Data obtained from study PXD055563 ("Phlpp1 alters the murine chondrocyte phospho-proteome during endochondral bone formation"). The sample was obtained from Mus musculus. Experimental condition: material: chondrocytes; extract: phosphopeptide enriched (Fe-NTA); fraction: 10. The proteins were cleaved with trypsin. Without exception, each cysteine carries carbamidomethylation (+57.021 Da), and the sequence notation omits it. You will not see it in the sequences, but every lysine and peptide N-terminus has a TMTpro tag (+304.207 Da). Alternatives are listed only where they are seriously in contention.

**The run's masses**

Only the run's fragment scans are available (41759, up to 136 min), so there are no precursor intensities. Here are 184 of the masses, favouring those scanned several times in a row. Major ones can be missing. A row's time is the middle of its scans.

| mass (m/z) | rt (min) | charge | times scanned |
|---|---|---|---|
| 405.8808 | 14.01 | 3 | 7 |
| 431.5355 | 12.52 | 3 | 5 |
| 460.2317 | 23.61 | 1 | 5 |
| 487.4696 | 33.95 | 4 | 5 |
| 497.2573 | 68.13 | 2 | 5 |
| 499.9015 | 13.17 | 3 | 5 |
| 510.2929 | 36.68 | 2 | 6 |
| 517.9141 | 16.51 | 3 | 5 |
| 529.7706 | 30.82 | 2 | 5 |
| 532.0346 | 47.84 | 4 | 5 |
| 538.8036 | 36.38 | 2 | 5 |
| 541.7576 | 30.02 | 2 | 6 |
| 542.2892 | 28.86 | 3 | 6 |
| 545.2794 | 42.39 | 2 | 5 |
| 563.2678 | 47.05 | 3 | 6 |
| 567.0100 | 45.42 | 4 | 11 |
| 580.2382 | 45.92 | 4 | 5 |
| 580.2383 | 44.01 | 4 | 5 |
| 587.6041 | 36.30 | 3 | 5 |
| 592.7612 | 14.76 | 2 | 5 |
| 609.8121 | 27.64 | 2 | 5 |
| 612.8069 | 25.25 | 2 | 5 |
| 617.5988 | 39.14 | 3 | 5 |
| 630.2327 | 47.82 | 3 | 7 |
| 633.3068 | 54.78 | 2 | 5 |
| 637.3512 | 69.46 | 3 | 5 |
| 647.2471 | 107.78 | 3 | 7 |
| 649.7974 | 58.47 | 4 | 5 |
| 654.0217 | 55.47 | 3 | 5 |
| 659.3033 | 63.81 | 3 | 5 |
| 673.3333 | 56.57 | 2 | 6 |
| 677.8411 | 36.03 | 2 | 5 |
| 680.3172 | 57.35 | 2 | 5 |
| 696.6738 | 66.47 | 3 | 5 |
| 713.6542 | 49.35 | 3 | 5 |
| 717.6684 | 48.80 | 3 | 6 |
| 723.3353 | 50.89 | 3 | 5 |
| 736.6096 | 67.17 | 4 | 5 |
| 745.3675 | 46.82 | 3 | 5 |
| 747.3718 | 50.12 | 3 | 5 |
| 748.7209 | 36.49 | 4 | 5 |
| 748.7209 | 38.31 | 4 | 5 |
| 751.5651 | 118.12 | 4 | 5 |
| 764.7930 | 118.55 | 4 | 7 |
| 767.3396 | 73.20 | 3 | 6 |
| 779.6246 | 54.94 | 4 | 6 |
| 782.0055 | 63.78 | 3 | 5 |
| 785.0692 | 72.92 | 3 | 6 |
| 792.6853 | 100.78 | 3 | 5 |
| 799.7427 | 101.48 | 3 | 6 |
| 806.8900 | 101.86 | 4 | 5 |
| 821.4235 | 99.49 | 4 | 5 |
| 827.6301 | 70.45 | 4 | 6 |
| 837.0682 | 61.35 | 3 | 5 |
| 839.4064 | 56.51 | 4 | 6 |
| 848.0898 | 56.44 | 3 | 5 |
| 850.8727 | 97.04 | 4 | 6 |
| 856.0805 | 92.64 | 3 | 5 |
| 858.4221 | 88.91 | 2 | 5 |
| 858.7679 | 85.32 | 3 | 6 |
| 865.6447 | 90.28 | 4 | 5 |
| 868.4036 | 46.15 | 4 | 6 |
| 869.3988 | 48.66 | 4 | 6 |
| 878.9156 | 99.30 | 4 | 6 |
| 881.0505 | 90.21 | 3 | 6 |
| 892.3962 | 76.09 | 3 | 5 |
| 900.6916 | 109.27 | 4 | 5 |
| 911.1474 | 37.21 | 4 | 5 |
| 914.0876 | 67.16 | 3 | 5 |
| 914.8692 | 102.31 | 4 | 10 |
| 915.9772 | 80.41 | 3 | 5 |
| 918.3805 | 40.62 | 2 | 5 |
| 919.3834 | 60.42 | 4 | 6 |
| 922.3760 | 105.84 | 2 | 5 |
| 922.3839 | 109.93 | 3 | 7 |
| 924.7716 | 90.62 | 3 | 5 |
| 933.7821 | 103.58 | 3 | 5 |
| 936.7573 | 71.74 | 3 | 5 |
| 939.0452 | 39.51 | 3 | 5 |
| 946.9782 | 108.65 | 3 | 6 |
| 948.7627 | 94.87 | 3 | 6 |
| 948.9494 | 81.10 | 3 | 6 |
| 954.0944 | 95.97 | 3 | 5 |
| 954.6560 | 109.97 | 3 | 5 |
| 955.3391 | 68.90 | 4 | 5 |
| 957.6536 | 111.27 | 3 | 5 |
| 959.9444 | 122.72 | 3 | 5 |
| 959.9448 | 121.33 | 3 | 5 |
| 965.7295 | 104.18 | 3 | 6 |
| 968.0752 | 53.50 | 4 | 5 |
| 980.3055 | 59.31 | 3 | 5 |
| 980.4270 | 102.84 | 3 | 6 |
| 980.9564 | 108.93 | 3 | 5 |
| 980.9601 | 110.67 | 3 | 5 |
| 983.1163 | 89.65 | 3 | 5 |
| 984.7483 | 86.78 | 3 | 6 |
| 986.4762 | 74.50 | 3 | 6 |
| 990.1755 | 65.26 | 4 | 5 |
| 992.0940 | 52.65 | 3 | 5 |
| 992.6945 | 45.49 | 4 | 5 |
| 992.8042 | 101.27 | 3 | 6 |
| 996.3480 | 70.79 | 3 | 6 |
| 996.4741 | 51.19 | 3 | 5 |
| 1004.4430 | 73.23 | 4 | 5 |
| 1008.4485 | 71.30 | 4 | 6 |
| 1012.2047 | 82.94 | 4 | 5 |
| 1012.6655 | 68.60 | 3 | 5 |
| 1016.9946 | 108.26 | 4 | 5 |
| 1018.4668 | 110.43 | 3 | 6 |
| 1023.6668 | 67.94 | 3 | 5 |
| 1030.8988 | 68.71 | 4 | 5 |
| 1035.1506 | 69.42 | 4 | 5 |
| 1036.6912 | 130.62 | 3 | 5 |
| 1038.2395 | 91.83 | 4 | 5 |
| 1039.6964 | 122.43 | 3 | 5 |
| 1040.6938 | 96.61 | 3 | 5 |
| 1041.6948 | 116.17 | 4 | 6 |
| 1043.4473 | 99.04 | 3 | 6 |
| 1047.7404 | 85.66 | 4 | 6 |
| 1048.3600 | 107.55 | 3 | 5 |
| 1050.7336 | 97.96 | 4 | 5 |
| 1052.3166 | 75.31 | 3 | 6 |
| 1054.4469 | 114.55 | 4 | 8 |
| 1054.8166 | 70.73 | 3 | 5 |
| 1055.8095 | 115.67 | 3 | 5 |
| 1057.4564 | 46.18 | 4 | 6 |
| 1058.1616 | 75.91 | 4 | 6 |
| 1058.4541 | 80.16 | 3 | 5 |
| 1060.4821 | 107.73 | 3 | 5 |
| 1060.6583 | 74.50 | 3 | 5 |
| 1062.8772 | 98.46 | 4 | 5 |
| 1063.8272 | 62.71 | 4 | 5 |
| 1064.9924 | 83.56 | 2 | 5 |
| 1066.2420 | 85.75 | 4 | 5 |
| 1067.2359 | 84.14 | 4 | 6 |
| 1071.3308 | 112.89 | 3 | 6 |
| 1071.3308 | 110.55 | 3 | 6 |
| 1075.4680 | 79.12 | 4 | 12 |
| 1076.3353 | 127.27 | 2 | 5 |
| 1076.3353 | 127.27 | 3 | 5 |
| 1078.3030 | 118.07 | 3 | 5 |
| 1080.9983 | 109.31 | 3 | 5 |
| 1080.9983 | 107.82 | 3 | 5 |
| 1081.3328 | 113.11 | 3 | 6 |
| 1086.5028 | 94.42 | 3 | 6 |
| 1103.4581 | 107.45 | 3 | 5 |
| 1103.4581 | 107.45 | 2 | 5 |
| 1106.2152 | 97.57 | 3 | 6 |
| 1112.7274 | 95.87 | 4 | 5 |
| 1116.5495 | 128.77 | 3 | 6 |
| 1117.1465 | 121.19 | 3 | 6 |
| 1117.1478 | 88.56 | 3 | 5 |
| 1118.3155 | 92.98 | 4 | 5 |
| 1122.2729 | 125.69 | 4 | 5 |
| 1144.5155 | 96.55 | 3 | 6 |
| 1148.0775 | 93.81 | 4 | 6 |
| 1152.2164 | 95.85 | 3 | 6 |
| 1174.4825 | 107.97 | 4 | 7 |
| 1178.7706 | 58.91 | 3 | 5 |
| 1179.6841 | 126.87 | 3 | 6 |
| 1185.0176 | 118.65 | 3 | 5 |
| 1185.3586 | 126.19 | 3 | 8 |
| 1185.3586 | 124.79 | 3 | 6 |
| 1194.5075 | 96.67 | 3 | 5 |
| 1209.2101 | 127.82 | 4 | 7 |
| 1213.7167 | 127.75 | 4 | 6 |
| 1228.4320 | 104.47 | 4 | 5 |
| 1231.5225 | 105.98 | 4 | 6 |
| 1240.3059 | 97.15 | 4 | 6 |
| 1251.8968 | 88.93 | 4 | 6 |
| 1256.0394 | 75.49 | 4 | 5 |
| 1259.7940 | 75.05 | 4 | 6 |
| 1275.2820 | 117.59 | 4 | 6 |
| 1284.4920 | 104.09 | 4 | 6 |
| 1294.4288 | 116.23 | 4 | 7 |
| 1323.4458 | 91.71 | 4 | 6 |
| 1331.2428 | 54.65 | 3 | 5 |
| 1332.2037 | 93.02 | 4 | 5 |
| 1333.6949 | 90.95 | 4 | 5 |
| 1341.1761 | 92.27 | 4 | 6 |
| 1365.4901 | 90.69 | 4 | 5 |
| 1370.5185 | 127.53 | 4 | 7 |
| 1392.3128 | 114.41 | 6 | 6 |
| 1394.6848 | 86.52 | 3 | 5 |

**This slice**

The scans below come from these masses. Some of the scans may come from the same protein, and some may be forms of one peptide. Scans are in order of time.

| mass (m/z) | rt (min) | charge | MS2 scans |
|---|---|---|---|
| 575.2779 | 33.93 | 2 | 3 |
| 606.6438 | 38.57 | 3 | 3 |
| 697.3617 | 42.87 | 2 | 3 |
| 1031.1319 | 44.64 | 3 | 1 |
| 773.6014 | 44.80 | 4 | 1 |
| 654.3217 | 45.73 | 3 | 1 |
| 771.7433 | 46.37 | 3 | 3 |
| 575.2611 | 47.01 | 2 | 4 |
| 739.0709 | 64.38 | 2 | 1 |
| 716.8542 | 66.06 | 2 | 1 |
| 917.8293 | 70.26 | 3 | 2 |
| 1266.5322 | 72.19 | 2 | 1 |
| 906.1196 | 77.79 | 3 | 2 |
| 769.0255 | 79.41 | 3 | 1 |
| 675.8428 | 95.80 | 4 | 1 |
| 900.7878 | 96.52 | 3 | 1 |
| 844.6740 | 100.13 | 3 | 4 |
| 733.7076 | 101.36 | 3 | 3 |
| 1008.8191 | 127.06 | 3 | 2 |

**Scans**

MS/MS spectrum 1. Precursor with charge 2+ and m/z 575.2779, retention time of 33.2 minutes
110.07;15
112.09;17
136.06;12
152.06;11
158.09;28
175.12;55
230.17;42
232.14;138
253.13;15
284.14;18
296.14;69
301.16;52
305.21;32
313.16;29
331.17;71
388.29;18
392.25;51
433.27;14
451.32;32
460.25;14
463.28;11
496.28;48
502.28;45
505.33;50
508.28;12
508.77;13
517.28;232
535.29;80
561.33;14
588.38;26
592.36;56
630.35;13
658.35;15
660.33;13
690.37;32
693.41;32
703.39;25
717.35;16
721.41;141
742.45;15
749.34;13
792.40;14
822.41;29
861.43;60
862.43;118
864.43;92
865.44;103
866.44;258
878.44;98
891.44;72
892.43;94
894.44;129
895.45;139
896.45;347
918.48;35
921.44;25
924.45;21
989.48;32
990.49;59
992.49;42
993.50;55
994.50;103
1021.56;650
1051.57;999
Proposed peptide: SISESS(ph)R
Conf.: 0.60
Competing matches: SISES(ph)SR (confidence 0.30)
Source protein: Pinin (Pnn, O35691)
Explained peaks for the first candidate:
* 112.09 = Imm-R-NH3
* 158.09 = y1-NH3
* 175.12 = y1
* 305.21 = intact tag
* 331.17 = y3-H3PO4
* 392.25 = b1
* 505.33 = b2
* 592.36 = b3
* 660.33 = y6-H3PO4
* 693.41 = a4
* 703.39 = b4-H2O
* 721.41 = b4
Probable co-eluting peptide: QGAEIDGR (2+), giving y2 232.14, y4 460.25, b3 561.33, b4 690.37, y7 717.35, b6 918.48

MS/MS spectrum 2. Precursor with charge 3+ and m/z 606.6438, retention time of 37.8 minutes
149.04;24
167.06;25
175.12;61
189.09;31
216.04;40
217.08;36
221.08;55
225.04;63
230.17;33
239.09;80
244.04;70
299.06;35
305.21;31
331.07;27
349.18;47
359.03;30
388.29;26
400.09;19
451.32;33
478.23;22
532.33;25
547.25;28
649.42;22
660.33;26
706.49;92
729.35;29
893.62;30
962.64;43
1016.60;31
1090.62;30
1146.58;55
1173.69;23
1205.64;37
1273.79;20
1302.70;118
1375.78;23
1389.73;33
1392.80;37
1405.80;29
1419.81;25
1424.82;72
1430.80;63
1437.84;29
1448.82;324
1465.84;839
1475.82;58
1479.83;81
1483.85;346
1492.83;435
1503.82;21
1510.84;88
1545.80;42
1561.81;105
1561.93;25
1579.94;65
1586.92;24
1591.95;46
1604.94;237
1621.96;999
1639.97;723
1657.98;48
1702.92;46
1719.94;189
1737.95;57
Proposed peptide: KRS(ph)IS(ph)ESSR
Conf.: 0.90
Competing matches: nothing close
Source protein: Pinin (Pnn, O35691)
Explained peaks:
* 175.12 = y1
* 305.21 = intact tag
* 349.18 = y3
* 478.23 = y4
* 547.25 = y5-H3PO4
* 660.33 = y6-H3PO4
* 893.62 = b2
* 962.64 = b3-H3PO4
* 1173.69 = b4

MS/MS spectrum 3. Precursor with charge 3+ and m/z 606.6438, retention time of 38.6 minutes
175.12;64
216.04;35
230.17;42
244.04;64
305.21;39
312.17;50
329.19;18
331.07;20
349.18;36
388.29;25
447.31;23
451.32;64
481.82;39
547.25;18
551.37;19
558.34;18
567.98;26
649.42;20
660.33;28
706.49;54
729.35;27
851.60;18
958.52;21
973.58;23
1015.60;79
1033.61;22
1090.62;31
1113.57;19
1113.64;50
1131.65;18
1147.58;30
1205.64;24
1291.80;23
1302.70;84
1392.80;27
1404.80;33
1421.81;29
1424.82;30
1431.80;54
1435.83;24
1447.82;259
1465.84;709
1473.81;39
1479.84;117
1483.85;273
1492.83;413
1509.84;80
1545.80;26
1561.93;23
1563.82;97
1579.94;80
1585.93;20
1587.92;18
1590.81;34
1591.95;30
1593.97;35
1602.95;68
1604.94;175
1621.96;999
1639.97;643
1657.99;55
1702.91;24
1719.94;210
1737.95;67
Proposed peptide: KRS(ph)IS(ph)ESSR
Conf.: 0.50
Competing matches: KRS(ph)ISES(ph)SR (confidence 0.20); KRS(ph)ISESS(ph)R (confidence 0.15)
Source protein: Pinin (Pnn, O35691)
Explained peaks for the first candidate:
* 175.12 = y1
* 305.21 = intact tag
* 349.18 = y3
* 447.31 = b2++
* 481.82 = b3-H3PO4++
* 547.25 = y5-H3PO4
* 660.33 = y6-H3PO4
* 1545.80 = b8-H3PO4

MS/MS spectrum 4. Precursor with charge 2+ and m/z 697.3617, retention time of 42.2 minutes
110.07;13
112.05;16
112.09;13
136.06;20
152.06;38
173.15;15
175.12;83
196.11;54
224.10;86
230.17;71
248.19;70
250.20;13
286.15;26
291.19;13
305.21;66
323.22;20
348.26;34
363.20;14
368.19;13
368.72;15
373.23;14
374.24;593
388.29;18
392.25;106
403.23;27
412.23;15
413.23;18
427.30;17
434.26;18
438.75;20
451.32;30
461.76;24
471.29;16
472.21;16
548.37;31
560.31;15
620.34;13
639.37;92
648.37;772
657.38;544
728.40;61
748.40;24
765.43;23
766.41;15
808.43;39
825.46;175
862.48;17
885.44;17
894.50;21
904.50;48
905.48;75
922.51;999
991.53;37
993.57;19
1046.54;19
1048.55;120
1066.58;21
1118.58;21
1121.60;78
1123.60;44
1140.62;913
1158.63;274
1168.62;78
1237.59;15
Proposed peptide: S(ph)PPPASAVQR
Conf.: 0.98
Competing matches: nothing close
Source protein: Nuclear envelope pore membrane protein POM 121 (Pom121, Q8K3Z9)
Explained peaks:
* 112.09 = Imm-R-NH3
* 175.12 = y1
* 286.15 = y2-NH3
* 305.21 = intact tag
* 363.20 = internal PPPA
* 413.23 = y8++
* 461.76 = y9++
* 471.29 = b2-H3PO4
* 472.21 = b1
* 560.31 = y5
* 648.37 = precursor-H3PO4++
* 728.40 = y7
* 808.43 = y8-NH3
* 825.46 = y8
* 894.50 = b7-H3PO4
* 904.50 = y9-H2O
* 905.48 = y9-NH3
* 922.51 = y9
* 993.57 = b8-H3PO4

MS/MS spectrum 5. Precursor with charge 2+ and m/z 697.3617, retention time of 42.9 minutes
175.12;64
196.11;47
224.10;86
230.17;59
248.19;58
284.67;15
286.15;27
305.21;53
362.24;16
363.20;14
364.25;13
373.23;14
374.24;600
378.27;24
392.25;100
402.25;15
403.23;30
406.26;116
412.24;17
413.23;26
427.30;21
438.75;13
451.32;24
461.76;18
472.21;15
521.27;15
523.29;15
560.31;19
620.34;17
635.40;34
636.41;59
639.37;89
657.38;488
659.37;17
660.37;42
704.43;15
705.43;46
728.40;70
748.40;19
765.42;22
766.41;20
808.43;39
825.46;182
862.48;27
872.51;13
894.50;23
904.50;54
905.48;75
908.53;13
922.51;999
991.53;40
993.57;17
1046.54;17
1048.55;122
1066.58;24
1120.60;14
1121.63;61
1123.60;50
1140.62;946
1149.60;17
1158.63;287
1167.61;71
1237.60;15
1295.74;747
The same precursor as scan 4. Recurring here: scan 4's b1, y1, y5, y7, y8, y8++, y9 and y9++.
Proposed peptide: S(ph)PPPASAVQR
Conf.: 0.98
Competing matches: nothing close
Source protein: Nuclear envelope pore membrane protein POM 121 (Pom121, Q8K3Z9)
Explained peaks:
* 175.12 = y1
* 286.15 = y2-NH3
* 305.21 = intact tag
* 363.20 = internal PPPA
* 402.25 = y3
* 413.23 = y8++
* 461.76 = y9++
* 472.21 = b1
* 521.27 = internal PPPASA
* 523.29 = internal PPASAV
* 560.31 = y5
* 728.40 = y7
* 808.43 = y8-NH3
* 825.46 = y8
* 894.50 = b7-H3PO4
* 904.50 = y9-H2O
* 905.48 = y9-NH3
* 922.51 = y9
* 993.57 = b8-H3PO4
* 1121.63 = b9-H3PO4

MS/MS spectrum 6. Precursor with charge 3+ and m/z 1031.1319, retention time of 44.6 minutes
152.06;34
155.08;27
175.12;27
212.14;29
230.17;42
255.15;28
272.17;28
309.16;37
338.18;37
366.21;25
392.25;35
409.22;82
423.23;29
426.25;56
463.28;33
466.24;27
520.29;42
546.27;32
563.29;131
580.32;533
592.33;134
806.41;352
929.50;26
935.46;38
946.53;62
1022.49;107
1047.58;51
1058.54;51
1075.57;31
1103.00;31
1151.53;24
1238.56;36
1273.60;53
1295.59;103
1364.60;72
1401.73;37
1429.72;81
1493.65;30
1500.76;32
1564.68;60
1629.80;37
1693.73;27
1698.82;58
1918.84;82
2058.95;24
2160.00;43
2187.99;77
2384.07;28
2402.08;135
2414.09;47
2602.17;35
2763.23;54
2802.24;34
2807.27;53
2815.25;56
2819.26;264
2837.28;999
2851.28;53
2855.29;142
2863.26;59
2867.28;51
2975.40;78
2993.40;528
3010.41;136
Proposed peptide: SAEPTREPGAEAES(ph)GSESEPEPGPGPR
Conf.: 0.99
Competing matches: nothing close
Source protein: Protein unc-119 homolog A (Unc119, Q9Z2R6)
Explained peaks:
* 155.08 = internal PG
* 175.12 = y1
* 255.15 = y2-NH3
* 272.17 = y2
* 309.16 = internal PGPG
* 392.25 = b1
* 409.22 = y4-NH3
* 426.25 = y4
* 463.28 = b2
* 466.24 = y5-NH3
* 563.29 = y6-NH3
* 580.32 = y6
* 592.33 = b3
* 806.41 = y8
* 929.50 = b6-NH3
* 935.46 = y9
* 946.53 = b6
* 1022.49 = y10
* 1047.58 = a7
* 1058.54 = b7-NH3
* 1075.57 = b7
* 1151.53 = y11
* 1238.56 = y12
* 1295.59 = y13
* 1364.60 = y14-H3PO4
* 1401.73 = a11
* 1429.72 = b11
* 1493.65 = y15-H3PO4
* 1500.76 = b12
* 1564.68 = y16-H3PO4
* 1629.80 = b13
* 1693.73 = y17-H3PO4
* 1698.82 = b14-H3PO4
* 1918.84 = y20-H3PO4
* 2058.95 = b18-H3PO4
* 2187.99 = b19-H3PO4
* 2402.08 = y24-H3PO4
* 2414.09 = b21-H3PO4
* 2602.17 = y26-H3PO4

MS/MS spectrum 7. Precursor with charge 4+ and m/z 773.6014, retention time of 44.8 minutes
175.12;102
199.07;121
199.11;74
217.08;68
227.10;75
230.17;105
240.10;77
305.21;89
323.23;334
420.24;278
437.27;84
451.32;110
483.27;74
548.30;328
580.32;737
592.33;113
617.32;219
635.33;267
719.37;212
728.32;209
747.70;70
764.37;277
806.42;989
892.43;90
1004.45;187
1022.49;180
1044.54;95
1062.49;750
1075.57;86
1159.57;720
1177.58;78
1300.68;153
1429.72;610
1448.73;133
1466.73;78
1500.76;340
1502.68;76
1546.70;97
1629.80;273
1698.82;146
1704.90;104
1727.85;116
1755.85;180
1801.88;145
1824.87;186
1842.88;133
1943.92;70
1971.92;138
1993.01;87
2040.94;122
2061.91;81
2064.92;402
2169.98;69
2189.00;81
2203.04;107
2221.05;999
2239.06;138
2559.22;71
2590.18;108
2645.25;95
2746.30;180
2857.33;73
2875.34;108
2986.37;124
Same neutral mass as scan 6, in a different charge state and at about the same time. Recurring here: scan 6's b7, b11, b12, b13, y1, y6, y8 and y10.
Proposed peptide: SAEPTREPGAEAES(ph)GSESEPEPGPGPR
Conf.: 0.60
Competing matches: SAEPTREPGAEAESGS(ph)ESEPEPGPGPR (confidence 0.40)
Source protein: Protein unc-119 homolog A (Unc119, Q9Z2R6)
Explained peaks for the first candidate:
* 175.12 = y1
* 305.21 = intact tag
* 483.27 = y5
* 580.32 = y6
* 592.33 = b3
* 806.42 = y8
* 1022.49 = y10
* 1075.57 = b7
* 1300.68 = b10
* 1429.72 = b11
* 1500.76 = b12
* 1629.80 = b13
* 1698.82 = b14-H3PO4
* 1755.85 = b15-H3PO4
* 1842.88 = b16-H3PO4
* 1971.92 = b17-H3PO4

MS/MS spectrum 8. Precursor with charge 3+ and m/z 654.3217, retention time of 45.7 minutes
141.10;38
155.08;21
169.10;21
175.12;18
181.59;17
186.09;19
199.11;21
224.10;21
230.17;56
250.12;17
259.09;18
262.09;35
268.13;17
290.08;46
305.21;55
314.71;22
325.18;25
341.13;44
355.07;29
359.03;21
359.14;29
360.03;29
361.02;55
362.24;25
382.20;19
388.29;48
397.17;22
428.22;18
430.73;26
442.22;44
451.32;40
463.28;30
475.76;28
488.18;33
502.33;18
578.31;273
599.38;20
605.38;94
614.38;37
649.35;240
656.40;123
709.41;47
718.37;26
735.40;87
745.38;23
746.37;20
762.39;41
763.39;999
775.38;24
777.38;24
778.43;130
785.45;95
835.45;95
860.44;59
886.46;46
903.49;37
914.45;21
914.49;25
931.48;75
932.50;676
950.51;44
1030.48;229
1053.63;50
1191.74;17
Proposed peptide: GTDANPAPGS(ph)KEE
Conf.: 0.99
Competing matches: nothing close
Source protein: Extracellular matrix protein 1 (Ecm1, Q61508)
Explained peaks:
* 141.10 = internal PA-CO
* 155.08 = internal PG
* 169.10 = internal PA
* 186.09 = internal AN
* 259.09 = y2-H2O
* 305.21 = intact tag
* 362.24 = b1
* 463.28 = b2
* 578.31 = b3
* 649.35 = b4
* 709.41 = y3
* 735.40 = a5
* 745.38 = b5-H2O
* 746.37 = b5-NH3
* 763.39 = b5
* 778.43 = y4-H3PO4
* 835.45 = y5-H3PO4
* 860.44 = b6
* 903.49 = a7
* 914.45 = b7-NH3
* 931.48 = b7
* 932.50 = y6-H3PO4
* 1030.48 = y6

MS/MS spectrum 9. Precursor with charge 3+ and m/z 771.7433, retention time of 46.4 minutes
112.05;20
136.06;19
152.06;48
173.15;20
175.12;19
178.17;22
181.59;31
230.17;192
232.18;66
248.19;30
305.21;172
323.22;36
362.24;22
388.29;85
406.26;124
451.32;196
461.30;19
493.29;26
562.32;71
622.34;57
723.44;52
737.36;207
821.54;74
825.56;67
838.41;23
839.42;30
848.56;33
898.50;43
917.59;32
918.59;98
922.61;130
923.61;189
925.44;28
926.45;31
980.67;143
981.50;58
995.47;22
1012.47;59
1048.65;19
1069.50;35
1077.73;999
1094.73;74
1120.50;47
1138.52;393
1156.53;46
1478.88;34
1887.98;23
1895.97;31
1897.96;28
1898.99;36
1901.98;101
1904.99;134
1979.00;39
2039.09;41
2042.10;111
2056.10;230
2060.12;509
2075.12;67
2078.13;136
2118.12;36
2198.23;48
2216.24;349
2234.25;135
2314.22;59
Proposed peptide: TSEDTSSGS(ph)PPKK
Conf.: 0.99
Competing matches: nothing close
Source protein: Apoptosis inhibitor 5 (Api5, O35841)
Explained peaks:
* 305.21 = intact tag
* 406.26 = b1
* 451.32 = y1
* 493.29 = b2
* 622.34 = b3
* 737.36 = b4
* 838.41 = b5
* 925.44 = b6
* 926.45 = b6 13C
* 980.67 = y3
* 1012.47 = b7
* 1069.50 = b8
* 1077.73 = y4
* 1138.52 = b9-H3PO4
* 1478.88 = y9-H3PO4

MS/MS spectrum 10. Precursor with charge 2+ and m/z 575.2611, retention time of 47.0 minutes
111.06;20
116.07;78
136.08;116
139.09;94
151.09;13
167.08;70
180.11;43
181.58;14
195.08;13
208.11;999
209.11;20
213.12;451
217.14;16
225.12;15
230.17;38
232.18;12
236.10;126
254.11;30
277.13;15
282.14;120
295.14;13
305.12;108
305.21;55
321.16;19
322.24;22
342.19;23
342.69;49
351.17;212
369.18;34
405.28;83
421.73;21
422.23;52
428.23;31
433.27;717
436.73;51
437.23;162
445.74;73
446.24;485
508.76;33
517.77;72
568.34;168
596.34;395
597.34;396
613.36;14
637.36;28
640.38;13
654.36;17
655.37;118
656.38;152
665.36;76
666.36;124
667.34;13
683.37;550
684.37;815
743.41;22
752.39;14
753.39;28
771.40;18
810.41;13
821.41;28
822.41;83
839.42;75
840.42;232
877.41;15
Proposed peptide: QYSSS(ph)PP
Conf.: 0.80
Competing matches: QYSS(ph)SPP (confidence 0.15)
Source protein: RUN and FYVE domain containing 3 (Rufy3, A0A0G2JFT8)
Explained peaks for the first candidate:
* 116.07 = y1
* 136.08 = Imm-Y
* 213.12 = y2
* 282.14 = y3-H3PO4
* 305.21 = intact tag
* 369.18 = y4-H3PO4
* 405.28 = a1
* 433.27 = b1
* 568.34 = a2
* 596.34 = b2
* 655.37 = a3
* 665.36 = b3-H2O
* 683.37 = b3
* 752.39 = b4-H2O
* 839.42 = b5-H3PO4

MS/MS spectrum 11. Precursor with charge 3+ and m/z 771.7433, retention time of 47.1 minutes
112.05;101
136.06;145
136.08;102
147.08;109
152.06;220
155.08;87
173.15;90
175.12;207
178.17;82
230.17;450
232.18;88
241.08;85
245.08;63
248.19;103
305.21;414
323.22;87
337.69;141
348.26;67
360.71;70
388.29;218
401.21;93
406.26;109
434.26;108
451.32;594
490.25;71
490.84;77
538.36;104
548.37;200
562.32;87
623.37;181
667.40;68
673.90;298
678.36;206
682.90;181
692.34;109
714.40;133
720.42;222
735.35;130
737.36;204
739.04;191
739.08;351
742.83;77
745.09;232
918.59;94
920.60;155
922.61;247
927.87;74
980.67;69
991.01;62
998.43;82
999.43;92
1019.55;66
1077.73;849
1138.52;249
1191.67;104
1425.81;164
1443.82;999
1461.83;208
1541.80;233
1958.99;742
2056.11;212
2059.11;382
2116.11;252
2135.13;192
Proposed peptide: TSEDTSSGS(ph)PPKK
Conf.: 0.45
Competing matches: TSEDT(ph)SSGSPPKK (confidence 0.20); TSEDTS(ph)SGSPPKK (confidence 0.15); TSEDTSS(ph)GSPPKK (confidence 0.10)
Source protein: Apoptosis inhibitor 5 (Api5, O35841)
Explained peaks for the first candidate:
* 305.21 = intact tag
* 406.26 = b1
* 451.32 = y1
* 490.84 = y3++
* 737.36 = b4
* 739.08 = precursor-H3PO4+++
* 980.67 = y3
* 1077.73 = y4
* 1138.52 = b9-H3PO4

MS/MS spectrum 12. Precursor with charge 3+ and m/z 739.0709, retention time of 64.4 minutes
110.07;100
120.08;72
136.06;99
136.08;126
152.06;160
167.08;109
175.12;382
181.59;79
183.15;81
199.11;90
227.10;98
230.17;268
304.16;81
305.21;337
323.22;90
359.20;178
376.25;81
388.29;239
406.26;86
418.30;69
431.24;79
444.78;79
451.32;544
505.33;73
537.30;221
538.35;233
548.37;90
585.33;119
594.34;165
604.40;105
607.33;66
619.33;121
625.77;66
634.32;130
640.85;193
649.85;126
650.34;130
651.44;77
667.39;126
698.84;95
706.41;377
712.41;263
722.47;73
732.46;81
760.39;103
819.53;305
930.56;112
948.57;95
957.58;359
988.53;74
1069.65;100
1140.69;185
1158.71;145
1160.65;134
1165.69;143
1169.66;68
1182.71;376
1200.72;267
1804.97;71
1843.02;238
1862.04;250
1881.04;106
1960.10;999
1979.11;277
Proposed peptide: TVVQRS(ph)PDEPALSK
Conf.: 0.99
Competing matches: nothing close
Source protein: Tetratricopeptide repeat protein 28 (Ttc28, Q80XJ3)
Explained peaks:
* 305.21 = intact tag
* 406.26 = b1
* 444.78 = b5++
* 451.32 = y1
* 505.33 = b2
* 538.35 = y2
* 585.33 = b8-H3PO4++
* 604.40 = b3
* 634.32 = b8++
* 649.85 = b9-H3PO4++
* 651.44 = y3
* 698.84 = b9++
* 706.41 = precursor-H3PO4+++
* 722.47 = y4
* 732.46 = b4
* 819.53 = y5
* 930.56 = y6-H2O
* 948.57 = y6
* 957.58 = b6-H3PO4
* 1160.65 = y8
* 1169.66 = b8-H3PO4

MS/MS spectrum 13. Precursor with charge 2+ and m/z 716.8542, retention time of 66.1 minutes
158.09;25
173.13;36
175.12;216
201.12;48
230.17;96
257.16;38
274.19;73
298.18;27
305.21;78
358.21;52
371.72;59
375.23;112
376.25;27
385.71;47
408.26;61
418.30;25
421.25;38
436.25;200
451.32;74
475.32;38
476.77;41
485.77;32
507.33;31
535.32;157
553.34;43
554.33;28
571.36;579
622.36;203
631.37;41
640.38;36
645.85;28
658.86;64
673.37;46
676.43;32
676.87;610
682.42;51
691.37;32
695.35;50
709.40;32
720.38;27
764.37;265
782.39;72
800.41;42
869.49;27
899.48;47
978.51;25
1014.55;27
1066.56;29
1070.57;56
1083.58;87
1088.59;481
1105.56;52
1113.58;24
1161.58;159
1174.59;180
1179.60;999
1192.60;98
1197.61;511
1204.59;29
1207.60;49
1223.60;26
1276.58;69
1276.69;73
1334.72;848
Proposed peptide: MVCS(ph)PVTVR
Conf.: 0.99
Competing matches: nothing close
Source protein: Nuclear envelope pore membrane protein POM 121 (Pom121, Q8K3Z9)
Explained peaks:
* 158.09 = y1-NH3
* 175.12 = y1
* 257.16 = y2-NH3
* 274.19 = y2
* 298.18 = internal PVT
* 305.21 = intact tag
* 358.21 = y3-NH3
* 375.23 = y3
* 408.26 = a1
* 436.25 = b1
* 507.33 = a2
* 535.32 = b2
* 553.34 = y5-H2O
* 554.33 = y5-NH3
* 571.36 = y5
* 640.38 = y6-H3PO4
* 695.35 = b3
* 764.37 = b4-H3PO4
* 800.41 = y7-H3PO4
* 899.48 = y8-H3PO4

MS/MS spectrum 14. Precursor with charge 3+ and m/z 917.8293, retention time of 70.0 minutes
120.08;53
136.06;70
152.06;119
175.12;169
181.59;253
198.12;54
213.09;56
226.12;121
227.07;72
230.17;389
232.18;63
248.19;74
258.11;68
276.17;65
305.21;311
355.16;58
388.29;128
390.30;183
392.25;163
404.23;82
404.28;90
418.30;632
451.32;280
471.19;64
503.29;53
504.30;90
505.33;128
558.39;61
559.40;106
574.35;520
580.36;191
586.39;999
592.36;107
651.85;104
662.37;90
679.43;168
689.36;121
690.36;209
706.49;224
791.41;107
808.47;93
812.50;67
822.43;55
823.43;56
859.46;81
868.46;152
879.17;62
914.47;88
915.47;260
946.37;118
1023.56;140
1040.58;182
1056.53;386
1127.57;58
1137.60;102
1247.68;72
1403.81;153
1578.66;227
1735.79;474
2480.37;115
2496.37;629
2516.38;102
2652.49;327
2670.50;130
Proposed peptide: SLS(ph)PGKENINSQEVEK
Conf.: 0.99
Competing matches: nothing close
Source protein: Pinin (Pnn, O35691)
Explained peaks:
* 305.21 = intact tag
* 392.25 = b1
* 451.32 = y1
* 505.33 = b2
* 574.35 = b3-H3PO4
* 580.36 = y2
* 679.43 = y3
* 808.47 = y4
* 1023.56 = y6
* 1040.58 = y13++
* 1137.60 = y7
* 1403.81 = b8-H3PO4

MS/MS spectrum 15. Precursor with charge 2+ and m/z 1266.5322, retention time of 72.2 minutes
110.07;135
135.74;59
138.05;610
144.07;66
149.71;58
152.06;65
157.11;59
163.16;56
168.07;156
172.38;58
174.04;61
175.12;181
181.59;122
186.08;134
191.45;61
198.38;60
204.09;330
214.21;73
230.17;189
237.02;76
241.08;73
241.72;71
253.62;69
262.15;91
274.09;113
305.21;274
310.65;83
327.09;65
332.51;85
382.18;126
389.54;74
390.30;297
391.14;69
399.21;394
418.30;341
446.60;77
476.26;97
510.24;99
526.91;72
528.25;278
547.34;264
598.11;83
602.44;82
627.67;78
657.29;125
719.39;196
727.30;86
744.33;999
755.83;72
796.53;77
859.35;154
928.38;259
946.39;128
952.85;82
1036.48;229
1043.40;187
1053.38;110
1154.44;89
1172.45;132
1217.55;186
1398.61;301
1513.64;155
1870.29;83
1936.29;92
Proposed peptide: LEGDSDDLLEDS(ph)DSEEHSR
Conf.: 0.99
Competing matches: nothing close
Source protein: Dual E2 ubiquitin-conjugating enzyme/E3 ubiquitin-protein ligase BIRC6 (Birc6, O88738)
Explained peaks:
* 110.07 = Imm-H
* 157.11 = y1-H2O
* 175.12 = y1
* 262.15 = y2
* 305.21 = intact tag
* 382.18 = y3-NH3
* 390.30 = a1
* 399.21 = y3
* 418.30 = b1
* 510.24 = y4-H2O
* 528.25 = y4
* 547.34 = b2
* 657.29 = y5
* 719.39 = b4
* 727.30 = y6-NH3
* 744.33 = y6
* 859.35 = y7
* 928.38 = y8-H3PO4
* 1036.48 = b7
* 1043.40 = y9-H3PO4
* 1172.45 = y10-H3PO4
* 1217.55 = precursor-H3PO4++
* 1398.61 = y12-H3PO4
* 1513.64 = y13-H3PO4

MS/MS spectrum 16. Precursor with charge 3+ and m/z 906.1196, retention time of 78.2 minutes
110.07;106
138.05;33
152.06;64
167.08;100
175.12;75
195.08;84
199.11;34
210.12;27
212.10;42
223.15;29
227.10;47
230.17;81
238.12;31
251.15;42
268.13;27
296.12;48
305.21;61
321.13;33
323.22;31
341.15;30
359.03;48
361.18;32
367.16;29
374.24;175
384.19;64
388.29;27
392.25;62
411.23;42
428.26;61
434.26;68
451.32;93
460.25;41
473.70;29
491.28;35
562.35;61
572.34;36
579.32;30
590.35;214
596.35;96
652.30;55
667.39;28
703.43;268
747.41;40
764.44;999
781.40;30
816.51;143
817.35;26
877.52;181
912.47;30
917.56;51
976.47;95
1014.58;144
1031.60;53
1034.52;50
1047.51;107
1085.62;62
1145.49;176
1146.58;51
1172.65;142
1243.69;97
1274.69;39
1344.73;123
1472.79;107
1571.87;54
Proposed peptide: S(ph)PTM(ox)EQAVQTASAHLPAPAPVGR
Conf.: 0.80
Competing matches: SPT(ph)M(ox)EQAVQTASAHLPAPAPVGR (confidence 0.20)
Source protein: Protein LSM14 homolog A (Lsm14a, Q8K2F8)
Explained peaks for the first candidate:
* 110.07 = Imm-H
* 175.12 = y1
* 199.11 = internal PT
* 223.15 = internal HL-CO
* 251.15 = internal HL
* 305.21 = intact tag
* 411.23 = y4-NH3
* 428.26 = y4
* 572.34 = b3-H3PO4
* 579.32 = y6-NH3
* 596.35 = y6
* 652.30 = b3-H2O
* 667.39 = y7
* 747.41 = y8-NH3
* 764.44 = y8
* 817.35 = b4
* 877.52 = y9
* 976.47 = b6-H3PO4
* 1014.58 = y10
* 1047.51 = b7-H3PO4
* 1085.62 = y11
* 1145.49 = b7
* 1146.58 = b8-H3PO4
* 1172.65 = y12
* 1243.69 = y13
* 1344.73 = y14
* 1472.79 = y15
* 1571.87 = y16

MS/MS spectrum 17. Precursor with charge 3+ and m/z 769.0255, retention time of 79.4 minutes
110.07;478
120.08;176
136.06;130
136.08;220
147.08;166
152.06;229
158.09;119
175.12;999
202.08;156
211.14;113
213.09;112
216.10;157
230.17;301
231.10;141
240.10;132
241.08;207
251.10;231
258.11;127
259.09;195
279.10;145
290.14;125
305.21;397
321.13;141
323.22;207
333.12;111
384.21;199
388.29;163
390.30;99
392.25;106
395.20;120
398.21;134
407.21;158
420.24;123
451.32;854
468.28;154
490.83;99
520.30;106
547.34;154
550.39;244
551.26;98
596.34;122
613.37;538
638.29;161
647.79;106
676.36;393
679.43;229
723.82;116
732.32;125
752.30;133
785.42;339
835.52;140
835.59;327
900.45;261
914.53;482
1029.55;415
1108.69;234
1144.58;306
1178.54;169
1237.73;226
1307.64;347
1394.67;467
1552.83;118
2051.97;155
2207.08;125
Proposed peptide: SQS(ph)SHSYDDSTLPLIDR
Conf.: 0.70
Competing matches: SQSS(ph)HSYDDSTLPLIDR (confidence 0.25)
Source protein: Catenin delta-1 (Ctnnd1, P30999)
Explained peaks for the first candidate:
* 110.07 = Imm-H
* 136.08 = Imm-Y
* 158.09 = y1-NH3
* 175.12 = y1
* 211.14 = internal LP
* 251.10 = internal SY
* 279.10 = internal YD
* 290.14 = y2
* 305.21 = intact tag
* 392.25 = b1
* 407.21 = b5-H3PO4++
* 520.30 = b2
* 596.34 = y5-NH3
* 613.37 = y5
* 676.36 = b4-H3PO4
* 900.45 = b6-H3PO4
* 914.53 = y8
* 1029.55 = y9
* 1144.58 = y10
* 1178.54 = b8-H3PO4
* 1307.64 = y11
* 1394.67 = y12

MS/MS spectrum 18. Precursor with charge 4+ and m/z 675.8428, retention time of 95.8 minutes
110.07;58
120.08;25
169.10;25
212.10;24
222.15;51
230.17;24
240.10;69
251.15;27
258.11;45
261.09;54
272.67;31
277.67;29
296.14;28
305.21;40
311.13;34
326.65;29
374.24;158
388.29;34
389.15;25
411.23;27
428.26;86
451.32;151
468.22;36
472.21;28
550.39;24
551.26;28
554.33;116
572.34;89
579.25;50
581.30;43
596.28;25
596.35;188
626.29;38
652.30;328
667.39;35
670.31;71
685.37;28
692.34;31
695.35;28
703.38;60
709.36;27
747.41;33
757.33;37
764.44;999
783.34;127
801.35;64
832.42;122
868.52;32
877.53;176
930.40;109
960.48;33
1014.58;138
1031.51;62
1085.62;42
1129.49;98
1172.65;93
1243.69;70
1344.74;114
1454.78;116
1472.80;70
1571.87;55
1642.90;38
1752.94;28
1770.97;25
Proposed peptide: S(ph)PTMEQAVQTASAHLPAPAPVGR
Conf.: 0.99
Competing matches: nothing close
Source protein: Protein LSM14 homolog A (Lsm14a, Q8K2F8)
Explained peaks:
* 110.07 = Imm-H
* 169.10 = internal PA
* 240.10 = internal EQ-H2O
* 251.15 = internal HL
* 258.11 = internal EQ
* 261.09 = internal ME
* 296.14 = internal SAH
* 305.21 = intact tag
* 389.15 = internal MEQ
* 411.23 = y4-NH3
* 428.26 = y4
* 472.21 = b1
* 551.26 = b2-H2O
* 572.34 = b3-H3PO4
* 596.35 = y6
* 652.30 = b3-H2O
* 667.39 = y7
* 670.31 = b3
* 703.38 = b4-H3PO4
* 747.41 = y8-NH3
* 764.44 = y8
* 783.34 = b4-H2O
* 801.35 = b4
* 832.42 = b5-H3PO4
* 877.53 = y9
* 930.40 = b5
* 960.48 = b6-H3PO4
* 1014.58 = y10
* 1031.51 = b7-H3PO4
* 1085.62 = y11
* 1129.49 = b7
* 1172.65 = y12
* 1243.69 = y13
* 1344.74 = y14
* 1454.78 = y15-H2O
* 1472.80 = y15
* 1571.87 = y16
* 1642.90 = y17
* 1752.94 = y18-H2O
* 1770.97 = y18

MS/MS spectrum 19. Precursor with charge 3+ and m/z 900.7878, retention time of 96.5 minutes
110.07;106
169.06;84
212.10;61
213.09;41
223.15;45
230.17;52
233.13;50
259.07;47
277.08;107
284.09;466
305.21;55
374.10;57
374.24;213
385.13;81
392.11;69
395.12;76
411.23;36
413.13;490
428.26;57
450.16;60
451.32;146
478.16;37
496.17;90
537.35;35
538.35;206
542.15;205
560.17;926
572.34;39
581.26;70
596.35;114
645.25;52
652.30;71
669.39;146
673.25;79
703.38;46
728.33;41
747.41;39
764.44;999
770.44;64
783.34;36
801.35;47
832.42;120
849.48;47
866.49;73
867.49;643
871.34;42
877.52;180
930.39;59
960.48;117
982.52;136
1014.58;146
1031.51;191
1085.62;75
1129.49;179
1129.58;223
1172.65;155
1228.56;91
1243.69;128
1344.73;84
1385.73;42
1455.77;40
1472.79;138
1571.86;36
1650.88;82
Same neutral mass as scan 18, in a different charge state. The peaks in common include that scan's y9, y10, y11, y12, y13, y14, y15 and y16.
Proposed peptide: S(ph)PTMEQAVQTASAHLPAPAPVGR
Conf.: 0.99
Competing matches: nothing close
Source protein: Protein LSM14 homolog A (Lsm14a, Q8K2F8)
Explained peaks:
* 110.07 = Imm-H
* 305.21 = intact tag
* 411.23 = y4-NH3
* 428.26 = y4
* 572.34 = b3-H3PO4
* 596.35 = y6
* 652.30 = b3-H2O
* 703.38 = b4-H3PO4
* 747.41 = y8-NH3
* 764.44 = y8
* 783.34 = b4-H2O
* 801.35 = b4
* 832.42 = b5-H3PO4
* 877.52 = y9
* 930.39 = b5
* 960.48 = b6-H3PO4
* 1014.58 = y10
* 1031.51 = b7-H3PO4
* 1085.62 = y11
* 1129.49 = b7
* 1172.65 = y12
* 1228.56 = b8
* 1243.69 = y13
* 1344.73 = y14
* 1455.77 = y15-NH3
* 1472.79 = y15
* 1571.86 = y16

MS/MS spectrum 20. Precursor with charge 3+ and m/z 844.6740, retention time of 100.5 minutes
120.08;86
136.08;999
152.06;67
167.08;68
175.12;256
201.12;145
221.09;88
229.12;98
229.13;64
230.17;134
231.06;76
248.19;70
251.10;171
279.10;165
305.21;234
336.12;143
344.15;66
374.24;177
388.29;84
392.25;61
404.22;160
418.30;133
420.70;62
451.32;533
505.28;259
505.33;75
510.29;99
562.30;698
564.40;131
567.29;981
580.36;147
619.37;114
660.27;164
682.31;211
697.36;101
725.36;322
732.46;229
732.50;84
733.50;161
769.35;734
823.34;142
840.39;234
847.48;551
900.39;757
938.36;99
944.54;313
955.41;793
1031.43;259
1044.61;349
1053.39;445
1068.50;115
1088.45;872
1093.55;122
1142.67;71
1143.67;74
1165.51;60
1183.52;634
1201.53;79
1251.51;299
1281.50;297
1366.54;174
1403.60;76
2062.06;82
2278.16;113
Proposed peptide: S(ph)MGYDDLDYGMMSDYGTAR
Conf.: 0.99
Competing matches: nothing close
Source protein: Catenin delta-1 (Ctnnd1, P30999)
Explained peaks:
* 136.08 = Imm-Y
* 175.12 = y1
* 201.12 = internal DL-CO
* 221.09 = internal GY
* 229.12 = internal DL
* 229.13 = y2-NH3
* 231.06 = internal DD
* 251.10 = internal YD-CO
* 279.10 = internal YD
* 305.21 = intact tag
* 336.12 = internal GYD
* 344.15 = internal DDL
* 404.22 = y4
* 505.28 = b2-H3PO4
* 562.30 = b3-H3PO4
* 567.29 = y5
* 660.27 = b3
* 682.31 = y6
* 725.36 = b4-H3PO4
* 769.35 = y7
* 823.34 = b4
* 840.39 = b5-H3PO4
* 900.39 = y8
* 938.36 = b5
* 955.41 = b6-H3PO4
* 1031.43 = y9
* 1053.39 = b6
* 1068.50 = b7-H3PO4
* 1088.45 = y10
* 1183.52 = b8-H3PO4
* 1251.51 = y11
* 1281.50 = b8
* 1366.54 = y12
* 1403.60 = b10-H3PO4

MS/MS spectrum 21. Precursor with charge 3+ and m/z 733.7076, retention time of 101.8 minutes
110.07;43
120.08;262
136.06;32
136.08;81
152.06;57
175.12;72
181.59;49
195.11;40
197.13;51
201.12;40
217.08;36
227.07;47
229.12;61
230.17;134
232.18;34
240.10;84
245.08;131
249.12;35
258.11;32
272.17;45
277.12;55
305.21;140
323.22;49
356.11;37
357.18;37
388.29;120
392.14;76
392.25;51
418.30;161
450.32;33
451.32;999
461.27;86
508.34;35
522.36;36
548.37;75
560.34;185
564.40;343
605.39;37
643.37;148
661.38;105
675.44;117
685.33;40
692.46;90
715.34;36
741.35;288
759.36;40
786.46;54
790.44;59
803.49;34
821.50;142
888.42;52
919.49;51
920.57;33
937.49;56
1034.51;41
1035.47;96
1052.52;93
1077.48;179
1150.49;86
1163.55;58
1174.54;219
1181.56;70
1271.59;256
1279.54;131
Proposed peptide: SS(ph)VTFEDEVEQIK
Conf.: 0.98
Competing matches: nothing close
Source protein: G-protein coupled receptor 161 (Gpr161, B2RPY5)
Explained peaks:
* 120.08 = Imm-F
* 201.12 = internal VT
* 217.08 = internal ED-CO
* 227.07 = internal ED-H2O
* 229.12 = internal EV
* 240.10 = internal EQ-H2O
* 245.08 = internal ED
* 249.12 = internal TF
* 258.11 = internal EQ
* 277.12 = internal FE
* 305.21 = intact tag
* 357.18 = internal VEQ
* 392.14 = internal FED
* 392.25 = b1
* 451.32 = y1
* 461.27 = b2-H3PO4
* 560.34 = b3-H3PO4
* 564.40 = y2
* 661.38 = b4-H3PO4
* 675.44 = y3-NH3
* 692.46 = y3
* 741.35 = b4-H2O
* 759.36 = b4
* 803.49 = y4-H2O
* 821.50 = y4
* 888.42 = b5-H2O
* 920.57 = y5
* 937.49 = b6-H3PO4
* 1035.47 = b6
* 1052.52 = b7-H3PO4
* 1150.49 = b7
* 1181.56 = b8-H3PO4
* 1279.54 = b8

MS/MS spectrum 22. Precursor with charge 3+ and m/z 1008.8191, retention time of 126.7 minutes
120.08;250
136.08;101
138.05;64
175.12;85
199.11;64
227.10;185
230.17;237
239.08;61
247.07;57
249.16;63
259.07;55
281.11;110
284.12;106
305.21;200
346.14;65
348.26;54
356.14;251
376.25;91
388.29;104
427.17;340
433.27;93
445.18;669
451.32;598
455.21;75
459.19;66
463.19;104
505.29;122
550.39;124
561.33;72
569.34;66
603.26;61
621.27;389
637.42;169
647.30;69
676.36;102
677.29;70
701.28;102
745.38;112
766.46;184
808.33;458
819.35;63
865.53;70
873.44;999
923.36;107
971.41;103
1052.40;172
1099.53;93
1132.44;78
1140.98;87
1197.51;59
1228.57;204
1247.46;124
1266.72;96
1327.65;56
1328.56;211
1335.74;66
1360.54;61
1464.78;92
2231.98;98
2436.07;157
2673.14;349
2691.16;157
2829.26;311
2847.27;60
Proposed peptide: QQDS(ph)QPEEVMDVLEM(ox)VESVK
Conf.: 0.75
Competing matches: QQDS(ph)QPEEVM(ox)DVLEMVESVK (confidence 0.25)
Source protein: Pinin (Pnn, O35691)
Explained peaks for the first candidate:
* 305.21 = intact tag
* 346.14 = internal VMD
* 356.14 = internal PEE
* 433.27 = b1
* 451.32 = y1
* 455.21 = internal PEEV
* 550.39 = y2
* 561.33 = b2
* 637.42 = y3
* 676.36 = b3
* 701.28 = internal PEEVMD
* 745.38 = b4-H3PO4
* 766.46 = y4
* 865.53 = y5
* 873.44 = b5-H3PO4
* 971.41 = b5
* 1099.53 = b7-H3PO4
* 1197.51 = b7
* 1228.57 = b8-H3PO4
* 1327.65 = b9-H3PO4
* 1335.74 = y9-H2O

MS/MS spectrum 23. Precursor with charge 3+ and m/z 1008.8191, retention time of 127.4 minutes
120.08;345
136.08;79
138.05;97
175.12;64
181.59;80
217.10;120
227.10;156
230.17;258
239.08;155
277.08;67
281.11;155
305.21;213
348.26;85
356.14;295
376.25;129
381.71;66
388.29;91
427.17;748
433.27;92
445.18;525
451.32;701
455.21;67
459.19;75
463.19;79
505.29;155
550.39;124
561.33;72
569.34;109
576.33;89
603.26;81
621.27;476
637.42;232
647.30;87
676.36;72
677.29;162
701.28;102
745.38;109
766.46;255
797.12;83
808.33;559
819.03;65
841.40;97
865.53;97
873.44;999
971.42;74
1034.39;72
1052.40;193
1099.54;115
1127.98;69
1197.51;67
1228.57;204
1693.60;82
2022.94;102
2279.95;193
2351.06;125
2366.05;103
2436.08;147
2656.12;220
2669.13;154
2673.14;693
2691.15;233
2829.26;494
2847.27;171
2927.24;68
Proposed peptide: QQDS(ph)QPEEVMDVLEM(ox)VESVK
Conf.: 0.70
Competing matches: QQDS(ph)QPEEVM(ox)DVLEMVESVK (confidence 0.25)
Source protein: Pinin (Pnn, O35691)
Explained peaks for the first candidate:
* 305.21 = intact tag
* 356.14 = internal PEE
* 433.27 = b1
* 451.32 = y1
* 455.21 = internal PEEV
* 550.39 = y2
* 561.33 = b2
* 637.42 = y3
* 676.36 = b3
* 701.28 = internal PEEVMD
* 745.38 = b4-H3PO4
* 766.46 = y4
* 865.53 = y5
* 873.44 = b5-H3PO4
* 971.42 = b5
* 1099.54 = b7-H3PO4
* 1197.51 = b7
* 1228.57 = b8-H3PO4

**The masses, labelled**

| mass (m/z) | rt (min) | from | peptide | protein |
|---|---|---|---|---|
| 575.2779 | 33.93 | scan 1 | SISESS(ph)R (site uncertain) | Pnn |
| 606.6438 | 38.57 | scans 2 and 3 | KRS(ph)IS(ph)ESSR | Pnn |
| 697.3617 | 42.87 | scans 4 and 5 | S(ph)PPPASAVQR | Pom121 |
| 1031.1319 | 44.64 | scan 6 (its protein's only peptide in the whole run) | SAEPTREPGAEAES(ph)GSESEPEPGPGPR | Unc119 (rests on one peptide) |
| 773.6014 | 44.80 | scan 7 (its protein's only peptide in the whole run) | SAEPTREPGAEAES(ph)GSESEPEPGPGPR (site uncertain) | Unc119 (rests on one peptide) |
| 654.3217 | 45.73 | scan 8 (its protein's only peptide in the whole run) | GTDANPAPGS(ph)KEE | Ecm1 (rests on one peptide) |
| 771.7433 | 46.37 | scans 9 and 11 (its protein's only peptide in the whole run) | TSEDTSSGS(ph)PPKK | Api5 (rests on one peptide) |
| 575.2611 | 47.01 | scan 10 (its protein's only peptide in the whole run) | QYSSS(ph)PP (site uncertain) | Rufy3 (rests on one peptide) |
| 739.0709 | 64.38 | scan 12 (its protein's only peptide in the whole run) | TVVQRS(ph)PDEPALSK | Ttc28 (rests on one peptide) |
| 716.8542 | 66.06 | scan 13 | MVCS(ph)PVTVR | Pom121 |
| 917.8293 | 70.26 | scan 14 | SLS(ph)PGKENINSQEVEK | Pnn |
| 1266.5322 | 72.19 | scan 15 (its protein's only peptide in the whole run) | LEGDSDDLLEDS(ph)DSEEHSR | Birc6 (rests on one peptide) |
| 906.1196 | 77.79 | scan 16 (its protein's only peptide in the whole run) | S(ph)PTM(ox)EQAVQTASAHLPAPAPVGR (site uncertain) | Lsm14a (rests on one peptide) |
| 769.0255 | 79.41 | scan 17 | SQS(ph)SHSYDDSTLPLIDR (site uncertain) | Ctnnd1 |
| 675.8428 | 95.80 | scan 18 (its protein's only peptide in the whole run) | S(ph)PTMEQAVQTASAHLPAPAPVGR | Lsm14a (rests on one peptide) |
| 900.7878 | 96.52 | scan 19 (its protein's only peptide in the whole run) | S(ph)PTMEQAVQTASAHLPAPAPVGR | Lsm14a (rests on one peptide) |
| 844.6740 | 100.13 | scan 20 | S(ph)MGYDDLDYGMMSDYGTAR | Ctnnd1 |
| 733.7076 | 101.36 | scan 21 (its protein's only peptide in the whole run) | SS(ph)VTFEDEVEQIK | Gpr161 (rests on one peptide) |
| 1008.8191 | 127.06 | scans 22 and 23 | QQDS(ph)QPEEVMDVLEM(ox)VESVK (site uncertain) | Pnn |

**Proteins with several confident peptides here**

- Scans 1, 2, 3, 14, 22 and 23: 4 peptides of Pinin (Pnn, O35691). These scans cover residues 377-396, 440-455 and 696-704 of its 725 residues.
- Scans 4, 5 and 13: 2 peptides of Nuclear envelope pore membrane protein POM 121 (Pom121, Q8K3Z9). These scans cover residues 159-168 and 241-249 of its 1200 residues.
- Scans 17 and 20: 2 peptides of Catenin delta-1 (Ctnnd1, P30999). These scans cover residues 288-306 and 859-875 of its 938 residues.